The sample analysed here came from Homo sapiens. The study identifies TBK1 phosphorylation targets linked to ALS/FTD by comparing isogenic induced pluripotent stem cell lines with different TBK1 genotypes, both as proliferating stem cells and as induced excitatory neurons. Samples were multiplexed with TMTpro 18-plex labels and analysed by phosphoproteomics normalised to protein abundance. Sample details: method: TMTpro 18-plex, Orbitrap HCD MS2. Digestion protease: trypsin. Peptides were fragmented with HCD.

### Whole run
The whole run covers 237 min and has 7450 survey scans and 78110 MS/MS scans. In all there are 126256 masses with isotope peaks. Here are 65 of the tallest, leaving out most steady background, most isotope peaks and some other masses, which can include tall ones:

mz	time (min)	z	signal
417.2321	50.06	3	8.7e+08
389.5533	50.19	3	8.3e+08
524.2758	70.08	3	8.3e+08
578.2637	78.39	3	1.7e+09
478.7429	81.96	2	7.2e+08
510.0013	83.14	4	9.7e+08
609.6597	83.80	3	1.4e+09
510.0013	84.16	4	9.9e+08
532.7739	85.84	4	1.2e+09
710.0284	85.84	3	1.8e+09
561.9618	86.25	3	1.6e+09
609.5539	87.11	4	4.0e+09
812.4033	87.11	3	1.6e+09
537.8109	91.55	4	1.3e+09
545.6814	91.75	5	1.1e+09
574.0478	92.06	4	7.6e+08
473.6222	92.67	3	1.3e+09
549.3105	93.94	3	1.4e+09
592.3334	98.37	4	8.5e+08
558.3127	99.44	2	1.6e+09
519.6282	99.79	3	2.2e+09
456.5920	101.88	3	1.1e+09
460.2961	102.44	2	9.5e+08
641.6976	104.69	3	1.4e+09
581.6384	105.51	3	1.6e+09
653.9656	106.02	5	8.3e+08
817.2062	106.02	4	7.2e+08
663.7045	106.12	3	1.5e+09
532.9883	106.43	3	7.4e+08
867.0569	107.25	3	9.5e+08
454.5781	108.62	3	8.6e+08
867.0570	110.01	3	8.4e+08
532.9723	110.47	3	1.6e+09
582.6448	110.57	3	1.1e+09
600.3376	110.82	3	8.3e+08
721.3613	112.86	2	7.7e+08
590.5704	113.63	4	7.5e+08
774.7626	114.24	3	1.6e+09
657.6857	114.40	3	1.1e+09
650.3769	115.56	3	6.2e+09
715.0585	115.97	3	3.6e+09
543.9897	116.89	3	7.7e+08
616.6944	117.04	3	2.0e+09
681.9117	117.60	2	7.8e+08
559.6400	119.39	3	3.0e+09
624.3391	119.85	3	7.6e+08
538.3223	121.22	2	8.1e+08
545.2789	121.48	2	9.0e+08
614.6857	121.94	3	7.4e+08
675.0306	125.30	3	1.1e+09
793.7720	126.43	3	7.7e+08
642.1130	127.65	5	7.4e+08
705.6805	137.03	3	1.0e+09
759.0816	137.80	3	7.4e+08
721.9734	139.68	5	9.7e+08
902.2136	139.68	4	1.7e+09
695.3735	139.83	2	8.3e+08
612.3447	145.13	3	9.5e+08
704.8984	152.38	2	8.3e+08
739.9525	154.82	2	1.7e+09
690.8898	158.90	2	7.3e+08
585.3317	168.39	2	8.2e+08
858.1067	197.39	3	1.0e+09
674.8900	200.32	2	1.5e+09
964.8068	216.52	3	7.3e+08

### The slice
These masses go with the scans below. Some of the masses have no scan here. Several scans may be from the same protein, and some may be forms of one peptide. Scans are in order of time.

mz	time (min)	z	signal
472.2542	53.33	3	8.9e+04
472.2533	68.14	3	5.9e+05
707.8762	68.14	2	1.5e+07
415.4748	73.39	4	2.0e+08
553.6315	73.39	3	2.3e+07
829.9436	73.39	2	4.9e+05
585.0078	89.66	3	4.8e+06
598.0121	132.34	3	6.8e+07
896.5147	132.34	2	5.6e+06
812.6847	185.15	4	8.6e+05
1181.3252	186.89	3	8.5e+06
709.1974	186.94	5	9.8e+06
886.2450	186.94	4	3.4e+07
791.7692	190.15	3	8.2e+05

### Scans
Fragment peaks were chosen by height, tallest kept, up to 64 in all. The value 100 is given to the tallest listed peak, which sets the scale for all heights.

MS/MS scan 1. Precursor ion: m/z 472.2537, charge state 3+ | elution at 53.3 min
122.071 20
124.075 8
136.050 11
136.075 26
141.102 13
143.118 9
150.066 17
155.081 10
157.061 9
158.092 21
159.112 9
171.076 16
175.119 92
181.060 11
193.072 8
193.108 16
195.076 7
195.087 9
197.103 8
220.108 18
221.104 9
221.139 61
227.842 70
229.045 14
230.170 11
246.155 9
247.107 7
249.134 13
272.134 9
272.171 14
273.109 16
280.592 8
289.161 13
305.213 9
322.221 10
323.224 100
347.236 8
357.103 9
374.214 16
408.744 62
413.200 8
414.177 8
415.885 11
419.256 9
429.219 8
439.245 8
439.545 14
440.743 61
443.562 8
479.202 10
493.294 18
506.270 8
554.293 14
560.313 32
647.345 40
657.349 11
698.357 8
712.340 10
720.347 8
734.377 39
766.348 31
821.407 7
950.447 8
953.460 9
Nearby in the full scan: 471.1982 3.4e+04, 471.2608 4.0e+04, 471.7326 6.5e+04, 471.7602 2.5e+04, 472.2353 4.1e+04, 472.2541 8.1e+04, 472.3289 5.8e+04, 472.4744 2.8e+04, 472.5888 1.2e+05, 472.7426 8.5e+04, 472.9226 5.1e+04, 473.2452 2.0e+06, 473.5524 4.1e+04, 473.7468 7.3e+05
Assignments:
158.092 y(1)-NH3
175.119 y(1)
246.155 y(2)
305.213 intact tag
374.214 y(3)
493.294 b(2)
560.313 y(5)
647.345 y(6)
734.377 y(7)
821.407 y(8)
Candidate sequences: {"(+304.21)-TSTSSSSVQAR": "high"}

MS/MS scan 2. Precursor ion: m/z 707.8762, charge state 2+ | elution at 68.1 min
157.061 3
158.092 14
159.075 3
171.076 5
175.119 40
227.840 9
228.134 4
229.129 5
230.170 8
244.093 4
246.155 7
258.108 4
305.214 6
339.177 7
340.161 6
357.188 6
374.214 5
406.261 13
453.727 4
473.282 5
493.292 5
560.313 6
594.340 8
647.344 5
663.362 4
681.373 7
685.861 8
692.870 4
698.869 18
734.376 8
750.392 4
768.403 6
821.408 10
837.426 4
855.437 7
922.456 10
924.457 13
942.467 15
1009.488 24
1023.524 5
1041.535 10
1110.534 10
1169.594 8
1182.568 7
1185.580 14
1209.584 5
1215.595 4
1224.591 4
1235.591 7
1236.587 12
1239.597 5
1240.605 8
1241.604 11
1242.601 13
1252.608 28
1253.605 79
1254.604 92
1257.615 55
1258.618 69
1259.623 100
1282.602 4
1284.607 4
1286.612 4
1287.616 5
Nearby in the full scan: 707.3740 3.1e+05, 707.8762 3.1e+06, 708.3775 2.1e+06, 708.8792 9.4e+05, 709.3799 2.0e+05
The same neutral mass as scan 1, at another charge, but 15 min later. Shared peaks include that scan's b(2), y(1), y(2), y(3), y(5), y(6), y(7) and y(8).
Assignments:
158.092 y(1)-NH3
175.119 y(1)
229.129 y(2)-NH3
246.155 y(2)
305.214 intact tag
357.188 y(3)-NH3
374.214 y(3)
406.261 b(1)
473.282 y(4)
493.292 b(2)
560.313 y(5)
594.340 b(3)
647.344 y(6)
663.362 b(4)-H2O
681.373 b(4)
698.869 precursor-H2O++
734.376 y(7)
750.392 b(5)-H2O
768.403 b(5)
821.408 y(8)
837.426 b(6)-H2O
855.437 b(6)
922.456 y(9)
924.457 b(7)-H2O
942.467 b(7)
1009.488 y(10)
1023.524 b(8)-H2O
1041.535 b(8)
1169.594 b(9)
Candidate sequences: {"(+304.21)-TSTSSSSVQAR": "high"}

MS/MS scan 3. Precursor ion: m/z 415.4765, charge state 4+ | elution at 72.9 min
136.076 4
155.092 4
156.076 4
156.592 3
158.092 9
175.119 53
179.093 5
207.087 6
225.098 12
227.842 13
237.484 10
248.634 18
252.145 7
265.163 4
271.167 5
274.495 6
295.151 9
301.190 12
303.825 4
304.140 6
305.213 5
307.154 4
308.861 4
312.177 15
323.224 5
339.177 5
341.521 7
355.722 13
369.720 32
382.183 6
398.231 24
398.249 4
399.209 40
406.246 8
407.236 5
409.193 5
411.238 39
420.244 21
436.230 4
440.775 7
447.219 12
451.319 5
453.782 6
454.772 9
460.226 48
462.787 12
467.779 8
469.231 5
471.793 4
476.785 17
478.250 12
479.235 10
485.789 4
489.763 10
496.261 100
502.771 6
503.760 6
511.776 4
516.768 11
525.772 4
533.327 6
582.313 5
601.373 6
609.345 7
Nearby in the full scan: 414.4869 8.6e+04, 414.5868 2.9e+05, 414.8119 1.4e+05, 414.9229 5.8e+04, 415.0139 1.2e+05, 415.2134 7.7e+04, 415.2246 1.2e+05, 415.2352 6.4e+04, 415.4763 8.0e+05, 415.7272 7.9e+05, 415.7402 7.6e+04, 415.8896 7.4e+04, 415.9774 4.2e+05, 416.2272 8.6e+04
Assignments:
156.592 y(2)++
158.092 y(1)-NH3
175.119 y(1)
207.087 SH-H2O internal
225.098 SH internal
248.634 y(4)++
295.151 y(2)-NH3
301.190 b(3)-H3PO4++
305.213 intact tag
312.177 y(2)
369.720 b(4)-H3PO4++
382.183 y(3)-NH3
399.209 y(3)
420.244 b(5)-H3PO4++
460.226 b(5)-H2O++
469.231 b(5)++
476.785 b(6)-H3PO4++
478.250 y(4)-H2O
479.235 y(4)-NH3
496.261 y(4)
516.768 b(6)-H2O++
525.772 b(6)++
533.327 b(7)-H3PO4++
582.313 b(7)++
601.373 b(3)-H3PO4
609.345 y(5)
Candidate sequences: {"(+304.21)-RAS(+79.97)HTLLPSHR": "high"}

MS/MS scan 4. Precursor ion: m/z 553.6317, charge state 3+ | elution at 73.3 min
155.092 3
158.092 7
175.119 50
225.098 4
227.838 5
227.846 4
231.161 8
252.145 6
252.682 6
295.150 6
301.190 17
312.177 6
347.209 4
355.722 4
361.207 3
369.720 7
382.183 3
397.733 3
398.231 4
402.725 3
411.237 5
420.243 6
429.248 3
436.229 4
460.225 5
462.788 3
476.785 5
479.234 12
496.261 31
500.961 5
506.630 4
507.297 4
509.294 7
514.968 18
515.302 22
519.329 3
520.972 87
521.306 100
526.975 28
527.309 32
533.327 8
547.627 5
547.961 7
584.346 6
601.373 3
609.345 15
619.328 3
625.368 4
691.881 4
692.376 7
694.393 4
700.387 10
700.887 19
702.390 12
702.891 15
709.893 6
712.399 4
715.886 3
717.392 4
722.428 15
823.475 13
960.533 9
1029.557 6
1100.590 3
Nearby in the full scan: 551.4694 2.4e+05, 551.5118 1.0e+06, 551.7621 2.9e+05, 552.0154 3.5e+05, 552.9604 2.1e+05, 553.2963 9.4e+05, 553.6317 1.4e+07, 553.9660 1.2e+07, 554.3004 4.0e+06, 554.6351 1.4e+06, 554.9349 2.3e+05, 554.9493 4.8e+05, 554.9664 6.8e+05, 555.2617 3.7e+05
The same neutral mass as scan 3, at another charge and at about the same time. Shared peaks include scan 3's y(1), y(2), y(4) and y(5).
Assignments:
158.092 y(1)-NH3
175.119 y(1)
225.098 SH internal
231.161 b(1)++
295.150 y(2)-NH3
301.190 b(3)-H3PO4++
312.177 y(2)
369.720 b(4)-H3PO4++
382.183 y(3)-NH3
420.243 b(5)-H3PO4++
460.225 b(5)-H2O++
476.785 b(6)-H3PO4++
479.234 y(4)-NH3
496.261 y(4)
520.972 precursor-H3PO4+++
521.306 precursor-H3PO4+++ isotope
533.327 b(7)-H3PO4++
547.627 precursor-H2O+++
547.961 precursor-H2O+++ isotope
601.373 b(3)-H3PO4
609.345 y(5)
625.368 b(9)-H3PO4++
722.428 y(6)
823.475 y(7)
960.533 y(8)
1029.557 y(9)-H3PO4
1100.590 y(10)-H3PO4
Candidate sequences: {"(+304.21)-RAS(+79.97)HTLLPSHR": "high"}

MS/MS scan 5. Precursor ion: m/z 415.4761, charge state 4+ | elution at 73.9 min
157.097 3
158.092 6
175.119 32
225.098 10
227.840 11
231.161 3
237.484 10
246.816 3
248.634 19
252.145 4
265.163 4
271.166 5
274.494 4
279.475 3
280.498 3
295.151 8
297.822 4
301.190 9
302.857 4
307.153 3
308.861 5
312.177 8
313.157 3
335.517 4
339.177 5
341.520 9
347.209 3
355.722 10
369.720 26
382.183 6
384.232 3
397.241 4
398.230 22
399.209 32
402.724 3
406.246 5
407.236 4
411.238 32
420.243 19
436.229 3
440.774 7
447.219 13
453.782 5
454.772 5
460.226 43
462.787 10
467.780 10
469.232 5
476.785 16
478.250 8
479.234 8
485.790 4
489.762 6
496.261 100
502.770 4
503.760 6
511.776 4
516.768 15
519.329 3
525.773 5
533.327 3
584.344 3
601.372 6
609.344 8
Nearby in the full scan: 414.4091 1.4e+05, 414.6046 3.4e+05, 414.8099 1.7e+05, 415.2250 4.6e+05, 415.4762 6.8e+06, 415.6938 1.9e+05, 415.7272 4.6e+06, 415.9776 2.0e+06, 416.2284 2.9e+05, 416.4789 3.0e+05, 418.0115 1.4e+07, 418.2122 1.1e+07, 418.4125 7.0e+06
Same precursor as scan 3. The peaks in common include that scan's b(5)++, b(6)++, y(1), y(2), y(3), y(4), y(4)++ and y(5).
Assignments:
158.092 y(1)-NH3
175.119 y(1)
225.098 SH internal
231.161 b(1)++
248.634 y(4)++
279.475 b(4)+++
295.151 y(2)-NH3
301.190 b(3)-H3PO4++
312.177 y(2)
313.157 b(5)+++
369.720 b(4)-H3PO4++
382.183 y(3)-NH3
399.209 y(3)
420.243 b(5)-H3PO4++
460.226 b(5)-H2O++
469.232 b(5)++
476.785 b(6)-H3PO4++
478.250 y(4)-H2O
479.234 y(4)-NH3
496.261 y(4)
516.768 b(6)-H2O++
525.773 b(6)++
533.327 b(7)-H3PO4++
601.372 b(3)-H3PO4
609.344 y(5)
Candidate sequences: {"(+304.21)-RAS(+79.97)HTLLPSHR": "high"}

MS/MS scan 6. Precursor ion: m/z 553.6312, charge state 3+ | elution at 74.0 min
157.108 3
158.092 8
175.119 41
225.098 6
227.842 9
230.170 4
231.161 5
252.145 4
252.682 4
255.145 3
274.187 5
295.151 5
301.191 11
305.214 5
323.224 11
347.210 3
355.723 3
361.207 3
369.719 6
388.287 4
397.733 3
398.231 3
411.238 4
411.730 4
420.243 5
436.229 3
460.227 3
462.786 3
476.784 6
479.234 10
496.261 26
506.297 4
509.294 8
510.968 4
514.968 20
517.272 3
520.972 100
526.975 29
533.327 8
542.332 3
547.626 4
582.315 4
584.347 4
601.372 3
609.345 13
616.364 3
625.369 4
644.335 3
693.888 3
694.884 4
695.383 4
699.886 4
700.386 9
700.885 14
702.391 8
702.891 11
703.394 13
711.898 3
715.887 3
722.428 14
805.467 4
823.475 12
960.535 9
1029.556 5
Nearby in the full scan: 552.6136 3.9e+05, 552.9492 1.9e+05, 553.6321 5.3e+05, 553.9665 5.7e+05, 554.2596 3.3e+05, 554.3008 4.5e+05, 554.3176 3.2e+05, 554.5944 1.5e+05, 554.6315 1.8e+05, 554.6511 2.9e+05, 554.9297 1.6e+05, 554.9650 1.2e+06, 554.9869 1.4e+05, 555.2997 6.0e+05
The same precursor as scan 4. Recurring here: that scan's b(1)++, y(1), y(4), y(5), y(6), y(7) and y(8).
Assignments:
157.108 y(1)-H2O
158.092 y(1)-NH3
175.119 y(1)
225.098 SH internal
231.161 b(1)++
295.151 y(2)-NH3
301.191 b(3)-H3PO4++
305.214 intact tag
369.719 b(4)-H3PO4++
420.243 b(5)-H3PO4++
460.227 b(5)-H2O++
476.784 b(6)-H3PO4++
479.234 y(4)-NH3
496.261 y(4)
520.972 precursor-H3PO4+++
533.327 b(7)-H3PO4++
547.626 precursor-H2O+++
582.315 b(7)++
601.372 b(3)-H3PO4
609.345 y(5)
625.369 b(9)-H3PO4++
722.428 y(6)
805.467 y(7)-H2O
823.475 y(7)
960.535 y(8)
1029.556 y(9)-H3PO4
Candidate sequences: {"(+304.21)-RAS(+79.97)HTLLPSHR": "high"}

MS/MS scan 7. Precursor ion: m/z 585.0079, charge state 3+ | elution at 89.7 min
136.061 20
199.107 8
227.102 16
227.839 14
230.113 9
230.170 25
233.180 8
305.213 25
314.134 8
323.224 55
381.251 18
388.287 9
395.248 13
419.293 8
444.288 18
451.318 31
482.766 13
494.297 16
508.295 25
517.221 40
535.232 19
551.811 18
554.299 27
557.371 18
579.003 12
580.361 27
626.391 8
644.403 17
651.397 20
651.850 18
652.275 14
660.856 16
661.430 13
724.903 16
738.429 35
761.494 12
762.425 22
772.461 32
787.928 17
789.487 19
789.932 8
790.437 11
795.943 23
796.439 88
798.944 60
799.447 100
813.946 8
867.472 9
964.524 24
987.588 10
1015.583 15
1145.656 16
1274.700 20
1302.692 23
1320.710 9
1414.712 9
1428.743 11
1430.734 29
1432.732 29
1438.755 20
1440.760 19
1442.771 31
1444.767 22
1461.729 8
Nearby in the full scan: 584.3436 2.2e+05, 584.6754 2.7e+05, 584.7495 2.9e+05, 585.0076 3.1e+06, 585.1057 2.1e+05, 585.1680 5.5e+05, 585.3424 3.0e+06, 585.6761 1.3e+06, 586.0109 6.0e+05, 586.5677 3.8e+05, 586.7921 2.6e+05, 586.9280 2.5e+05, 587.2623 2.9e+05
Assignments:
305.213 intact tag
314.134 PES internal
395.248 b(4)++
451.318 y(1)
482.766 y(6)++
508.295 b(6)++
551.811 b(7)++
557.371 b(2)-NH3
579.003 precursor-H2O+++
580.361 y(2)
644.403 b(3)-NH3
651.397 y(3)
651.850 b(9)++
661.430 b(3)
738.429 y(4)
761.494 a(4)
772.461 b(4)-NH3
789.487 b(4)
867.472 y(5)
964.524 y(6)
987.588 a(6)
1015.583 b(6)
1274.700 a(9)
1302.692 b(9)
Candidate sequences: {"(+304.21)-RLSQPESAEK(+304.21)": "high"}

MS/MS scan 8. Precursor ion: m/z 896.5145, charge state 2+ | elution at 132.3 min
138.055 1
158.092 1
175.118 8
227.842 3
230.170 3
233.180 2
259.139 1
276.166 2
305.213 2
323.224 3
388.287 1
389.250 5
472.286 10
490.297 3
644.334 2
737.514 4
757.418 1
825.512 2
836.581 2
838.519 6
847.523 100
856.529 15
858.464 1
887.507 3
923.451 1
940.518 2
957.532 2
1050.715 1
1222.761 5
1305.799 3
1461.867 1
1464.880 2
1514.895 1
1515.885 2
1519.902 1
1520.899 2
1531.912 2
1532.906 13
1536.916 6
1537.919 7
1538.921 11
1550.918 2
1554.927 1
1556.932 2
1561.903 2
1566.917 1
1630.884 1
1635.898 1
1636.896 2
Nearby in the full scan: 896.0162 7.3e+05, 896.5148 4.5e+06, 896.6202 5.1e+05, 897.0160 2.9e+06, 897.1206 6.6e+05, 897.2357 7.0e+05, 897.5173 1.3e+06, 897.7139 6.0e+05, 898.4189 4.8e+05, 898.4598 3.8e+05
Assignments:
158.092 y(1)-NH3
175.118 y(1)
259.139 y(2)-NH3
276.166 y(2)
305.213 intact tag
389.250 y(3)
472.286 y(4)-H3PO4
644.334 y(6)-H3PO4
737.514 b(1)
757.418 y(7)-H3PO4
836.581 b(2)
847.523 precursor-H3PO4++
858.464 y(8)-H3PO4
887.507 precursor-H2O++
957.532 y(9)-H3PO4
1050.715 b(4)
1222.761 b(6)
1305.799 b(7)-H3PO4
Candidate sequences: {"(+304.21)-K(+304.21)VTLGDT(+79.97)LTR": "high"}

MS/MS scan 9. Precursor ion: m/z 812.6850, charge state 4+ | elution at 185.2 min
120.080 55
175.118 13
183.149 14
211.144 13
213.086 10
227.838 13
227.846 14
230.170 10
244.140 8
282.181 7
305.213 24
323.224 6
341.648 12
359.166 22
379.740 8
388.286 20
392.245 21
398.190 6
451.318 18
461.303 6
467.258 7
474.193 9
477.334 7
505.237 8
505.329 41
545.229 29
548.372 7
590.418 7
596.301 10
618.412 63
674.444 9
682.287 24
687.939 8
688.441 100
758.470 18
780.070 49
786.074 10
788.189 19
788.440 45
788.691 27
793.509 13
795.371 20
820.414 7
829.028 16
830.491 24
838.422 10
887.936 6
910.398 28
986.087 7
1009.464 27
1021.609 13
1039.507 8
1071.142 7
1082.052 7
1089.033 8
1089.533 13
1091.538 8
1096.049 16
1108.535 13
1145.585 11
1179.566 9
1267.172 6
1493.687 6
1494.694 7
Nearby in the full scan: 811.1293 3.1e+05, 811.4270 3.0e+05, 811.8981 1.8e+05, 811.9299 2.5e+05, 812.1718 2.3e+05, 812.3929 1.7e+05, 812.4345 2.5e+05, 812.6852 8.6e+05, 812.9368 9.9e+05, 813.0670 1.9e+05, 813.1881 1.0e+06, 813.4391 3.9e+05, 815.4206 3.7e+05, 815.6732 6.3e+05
Assignments:
175.118 y(1)
183.149 IP-CO internal
211.144 IP internal
213.086 PD internal
244.140 y(2)-H3PO4
282.181 PLA internal
305.213 intact tag
341.648 y(6)-H3PO4++
359.166 y(3)-H3PO4
392.245 b(1)
398.190 y(7)-H3PO4++
467.258 PLAGQ internal
474.193 y(4)-H3PO4
477.334 a(2)
505.237 y(9)-H3PO4++
505.329 b(2)
545.229 y(5)-H3PO4
590.418 a(3)
596.301 PLAGQE internal
618.412 b(3)
682.287 y(6)-H3PO4
688.441 b(7)++
758.470 PDIK(+304.21) internal
788.189 precursor-H3PO4++++
788.440 precursor-H3PO4++++ isotope
788.691 precursor-H3PO4++++ 2nd isotope
793.509 b(9)++
795.371 y(7)-H3PO4
829.028 b(10)++
830.491 b(5)
887.936 y(17)-H3PO4++
910.398 y(8)-H3PO4
986.087 b(13)++
1009.464 y(9)-H3PO4
1021.609 b(14)++
1071.142 b(15)++
1108.535 y(10)-H3PO4
1179.566 y(11)-H3PO4
1493.687 y(14)-H3PO4
1494.694 y(14)-H3PO4 isotope
Candidate sequences: {"(+304.21)-SLIPDIK(+304.21)PLAGQEAVVDLHADDS(+79.97)R": "high"}

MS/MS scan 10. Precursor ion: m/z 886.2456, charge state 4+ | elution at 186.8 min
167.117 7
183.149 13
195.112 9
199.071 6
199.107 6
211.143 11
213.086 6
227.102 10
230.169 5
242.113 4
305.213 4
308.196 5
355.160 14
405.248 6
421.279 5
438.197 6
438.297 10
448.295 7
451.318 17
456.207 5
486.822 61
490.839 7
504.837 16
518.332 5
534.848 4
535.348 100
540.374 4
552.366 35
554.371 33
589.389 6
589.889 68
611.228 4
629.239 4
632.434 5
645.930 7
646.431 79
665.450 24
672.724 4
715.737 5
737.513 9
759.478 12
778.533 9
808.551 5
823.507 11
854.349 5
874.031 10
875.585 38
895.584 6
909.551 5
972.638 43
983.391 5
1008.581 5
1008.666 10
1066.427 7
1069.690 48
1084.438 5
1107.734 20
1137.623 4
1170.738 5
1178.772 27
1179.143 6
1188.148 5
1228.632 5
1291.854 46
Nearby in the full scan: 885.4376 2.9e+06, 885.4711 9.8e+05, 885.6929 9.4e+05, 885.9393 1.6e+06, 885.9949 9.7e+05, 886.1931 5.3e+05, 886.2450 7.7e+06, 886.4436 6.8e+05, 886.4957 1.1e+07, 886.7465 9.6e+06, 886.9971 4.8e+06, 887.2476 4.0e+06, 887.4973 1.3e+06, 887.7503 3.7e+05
Assignments:
167.117 PP-CO internal
183.149 LP-CO internal
195.112 PP internal
199.107 TP internal
211.143 LP internal
227.102 PE internal
305.213 intact tag
308.196 PPL internal
355.160 PEQ internal
405.248 PPPL internal
421.279 PPLL internal
438.297 y(5)++
448.295 b(3)++
451.318 y(1)
456.207 PEQT internal
486.822 y(6)++
504.837 b(4)++
518.332 PPPLL internal
535.348 y(7)++
552.366 y(2)
554.371 b(5)++
589.889 b(6)++
646.431 b(7)++
665.450 y(3)
737.513 b(1)
759.478 b(9)++
778.533 y(4)
808.551 b(2)
823.507 b(10)++
874.031 b(11)++
875.585 y(5)
895.584 b(3)
909.551 b(12)++
972.638 y(6)
1008.581 b(14)-H3PO4++
1008.666 b(4)
1069.690 y(7)
1107.734 b(5)
1137.623 b(16)-H3PO4++
1170.738 y(8)
1178.772 b(6)
1188.148 b(17)-H3PO4++
1228.632 b(17)-NH3++
1291.854 b(7)
Candidate sequences: {"(+304.21)-K(+304.21)ASLVALPEQTAS(+79.97)EEETPPPLLTK(+304.21)": "high"}

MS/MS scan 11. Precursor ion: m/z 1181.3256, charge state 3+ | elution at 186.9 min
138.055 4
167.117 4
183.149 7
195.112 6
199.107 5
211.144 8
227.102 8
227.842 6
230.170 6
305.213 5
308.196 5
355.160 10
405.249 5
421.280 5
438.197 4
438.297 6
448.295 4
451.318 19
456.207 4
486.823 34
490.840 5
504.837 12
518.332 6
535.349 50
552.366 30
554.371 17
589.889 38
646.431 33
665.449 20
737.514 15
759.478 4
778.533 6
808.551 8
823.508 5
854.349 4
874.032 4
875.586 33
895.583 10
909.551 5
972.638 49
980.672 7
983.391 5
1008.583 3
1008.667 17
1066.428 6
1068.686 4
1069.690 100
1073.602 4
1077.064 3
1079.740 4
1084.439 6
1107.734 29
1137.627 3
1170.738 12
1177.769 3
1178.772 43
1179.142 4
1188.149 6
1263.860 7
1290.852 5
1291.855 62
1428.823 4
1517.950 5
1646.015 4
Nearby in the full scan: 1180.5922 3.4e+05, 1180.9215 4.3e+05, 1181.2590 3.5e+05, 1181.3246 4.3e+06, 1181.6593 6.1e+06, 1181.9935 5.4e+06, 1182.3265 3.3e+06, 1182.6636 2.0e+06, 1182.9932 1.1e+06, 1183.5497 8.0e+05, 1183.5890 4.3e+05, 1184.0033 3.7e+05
The same neutral mass as scan 10, in a different charge state and at about the same time. Recurring here: that scan's y(4), y(5), y(5)++, y(6), y(6)++, y(7), y(7)++ and y(8).
Assignments:
167.117 PP-CO internal
183.149 LP-CO internal
195.112 PP internal
199.107 TP internal
211.144 LP internal
227.102 PE internal
305.213 intact tag
308.196 PPL internal
355.160 PEQ internal
405.249 PPPL internal
421.280 PPLL internal
438.297 y(5)++
448.295 b(3)++
451.318 y(1)
456.207 PEQT internal
486.823 y(6)++
504.837 b(4)++
518.332 PPPLL internal
535.349 y(7)++
552.366 y(2)
554.371 b(5)++
589.889 b(6)++
646.431 b(7)++
665.449 y(3)
737.514 b(1)
759.478 b(9)++
778.533 y(4)
808.551 b(2)
823.508 b(10)++
874.032 b(11)++
875.586 y(5)
895.583 b(3)
909.551 b(12)++
972.638 y(6)
980.672 a(4)
1008.583 b(14)-H3PO4++
1008.667 b(4)
1069.690 y(7)
1077.064 y(17)-H3PO4++
1079.740 a(5)
1107.734 b(5)
1137.627 b(16)-H3PO4++
1170.738 y(8)
1178.772 b(6)
1188.149 b(17)-H3PO4++
1263.860 a(7)
1291.855 b(7)
1428.823 y(10)
1517.950 b(9)
1646.015 b(10)
Candidate sequences: {"(+304.21)-K(+304.21)ASLVALPEQTAS(+79.97)EEETPPPLLTK(+304.21)": "high"}

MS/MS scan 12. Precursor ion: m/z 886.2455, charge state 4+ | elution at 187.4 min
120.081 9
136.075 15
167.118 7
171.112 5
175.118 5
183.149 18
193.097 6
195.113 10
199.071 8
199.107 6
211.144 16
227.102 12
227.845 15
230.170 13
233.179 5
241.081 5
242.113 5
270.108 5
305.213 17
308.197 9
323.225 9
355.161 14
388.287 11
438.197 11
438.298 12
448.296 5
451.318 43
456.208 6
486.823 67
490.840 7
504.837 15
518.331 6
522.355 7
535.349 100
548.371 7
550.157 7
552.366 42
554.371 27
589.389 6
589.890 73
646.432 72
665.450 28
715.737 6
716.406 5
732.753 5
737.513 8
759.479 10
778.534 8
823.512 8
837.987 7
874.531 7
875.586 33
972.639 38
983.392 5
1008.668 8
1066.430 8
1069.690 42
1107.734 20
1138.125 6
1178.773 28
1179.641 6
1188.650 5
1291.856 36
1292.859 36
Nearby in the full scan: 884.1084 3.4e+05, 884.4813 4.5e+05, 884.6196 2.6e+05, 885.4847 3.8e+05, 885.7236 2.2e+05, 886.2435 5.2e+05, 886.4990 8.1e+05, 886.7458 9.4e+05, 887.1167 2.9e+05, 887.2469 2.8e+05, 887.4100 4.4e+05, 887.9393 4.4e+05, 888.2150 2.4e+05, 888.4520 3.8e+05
Assignments:
167.118 PP-CO internal
171.112 VA internal
183.149 LP-CO internal
195.113 PP internal
199.107 TP internal
211.144 LP internal
227.102 PE internal
305.213 intact tag
308.197 PPL internal
355.161 PEQ internal
438.298 y(5)++
448.296 b(3)++
451.318 y(1)
456.208 PEQT internal
486.823 y(6)++
504.837 b(4)++
518.331 PPPLL internal
535.349 y(7)++
552.366 y(2)
554.371 b(5)++
589.890 b(6)++
646.432 b(7)++
665.450 y(3)
737.513 b(1)
759.479 b(9)++
778.534 y(4)
823.512 b(10)++
875.586 y(5)
972.639 y(6)
1008.668 b(4)
1069.690 y(7)
1107.734 b(5)
1178.773 b(6)
1291.856 b(7)
1292.859 b(7) isotope
Candidate sequences: {"(+304.21)-K(+304.21)ASLVALPEQTAS(+79.97)EEETPPPLLTK(+304.21)": "low", "(+304.21)-K(+304.21)ASLVALPEQTASEEET(+79.97)PPPLLTK(+304.21)": "very low", "(+304.21)-K(+304.21)ASLVALPEQT(+79.97)ASEEETPPPLLTK(+304.21)": "very low"}

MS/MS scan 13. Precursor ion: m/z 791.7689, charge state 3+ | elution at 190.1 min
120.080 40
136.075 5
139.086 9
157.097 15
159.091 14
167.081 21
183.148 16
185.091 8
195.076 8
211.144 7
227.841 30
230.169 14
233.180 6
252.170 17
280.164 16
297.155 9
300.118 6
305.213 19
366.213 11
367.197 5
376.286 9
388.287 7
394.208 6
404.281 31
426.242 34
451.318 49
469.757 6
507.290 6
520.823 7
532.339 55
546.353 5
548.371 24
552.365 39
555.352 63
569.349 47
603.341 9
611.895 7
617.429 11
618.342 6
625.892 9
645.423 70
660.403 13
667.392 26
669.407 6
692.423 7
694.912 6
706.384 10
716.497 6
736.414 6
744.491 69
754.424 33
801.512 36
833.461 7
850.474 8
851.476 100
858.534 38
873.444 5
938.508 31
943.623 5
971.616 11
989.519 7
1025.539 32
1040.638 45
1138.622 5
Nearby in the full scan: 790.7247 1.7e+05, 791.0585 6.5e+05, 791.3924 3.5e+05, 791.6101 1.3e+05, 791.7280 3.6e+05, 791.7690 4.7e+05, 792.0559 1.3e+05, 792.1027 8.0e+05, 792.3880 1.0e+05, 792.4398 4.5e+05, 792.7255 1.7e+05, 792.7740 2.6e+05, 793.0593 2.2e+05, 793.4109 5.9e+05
Assignments:
157.097 VG internal
167.081 SP-H2O internal
183.148 PL-CO internal
185.091 SP internal
211.144 PL internal
300.118 PSD internal
305.213 intact tag
376.286 a(1)
404.281 b(1)
426.242 y(5)++
451.318 y(1)
469.757 y(6)++
532.339 b(2)
552.365 y(2)
617.429 a(3)
618.342 y(9)++
645.423 b(3)
667.392 y(3)
716.497 a(4)
736.414 y(4)-H2O
744.491 b(4)
754.424 y(4)
801.512 b(5)
833.461 y(5)-H2O
851.476 y(5)
858.534 b(6)
938.508 y(6)
943.623 a(7)
971.616 b(7)
1025.539 y(7)
1040.638 b(8)-H3PO4
1138.622 b(8)
Candidate sequences: {"(+304.21)-VQLVGGLS(+79.97)PLSSPSDTK(+304.21)": "high"}

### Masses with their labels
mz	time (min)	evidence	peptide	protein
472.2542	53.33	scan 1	(+304.21)-TSTSSSSVQAR	ACIN1
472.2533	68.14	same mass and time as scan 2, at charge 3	(+304.21)-TSTSSSSVQAR	ACIN1
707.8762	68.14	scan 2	(+304.21)-TSTSSSSVQAR	ACIN1
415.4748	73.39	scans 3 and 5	(+304.21)-RAS(+79.97)HTLLPSHR	ACIN1
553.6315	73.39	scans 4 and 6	(+304.21)-RAS(+79.97)HTLLPSHR	ACIN1
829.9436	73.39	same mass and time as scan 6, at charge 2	(+304.21)-RAS(+79.97)HTLLPSHR	ACIN1
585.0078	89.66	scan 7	(+304.21)-RLSQPESAEK(+304.21)	ACIN1
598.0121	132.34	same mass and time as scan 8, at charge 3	(+304.21)-K(+304.21)VTLGDT(+79.97)LTR	ACIN1
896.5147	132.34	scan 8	(+304.21)-K(+304.21)VTLGDT(+79.97)LTR	ACIN1
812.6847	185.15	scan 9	(+304.21)-SLIPDIK(+304.21)PLAGQEAVVDLHADDS(+79.97)R	ACIN1
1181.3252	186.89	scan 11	(+304.21)-K(+304.21)ASLVALPEQTAS(+79.97)EEETPPPLLTK(+304.21)	ACIN1
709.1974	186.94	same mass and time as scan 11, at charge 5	(+304.21)-K(+304.21)ASLVALPEQTAS(+79.97)EEETPPPLLTK(+304.21)	ACIN1
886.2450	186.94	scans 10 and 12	(+304.21)-K(+304.21)ASLVALPEQTAS(+79.97)EEETPPPLLTK(+304.21)	ACIN1
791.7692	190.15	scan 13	(+304.21)-VQLVGGLS(+79.97)PLSSPSDTK(+304.21)	ACIN1

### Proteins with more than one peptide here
- Scans 1, 2, 3, 4, 5, 6, 7, 8, 9, 10, 11, 12 and 13: 7 peptides of Apoptotic chromatin condensation inducer in the nucleus (ACIN1, Q9UKV3). These scans cover residues 398-421, 471-487, 559-569, 697-717, 873-896 and 970-979 of its 1341 residues.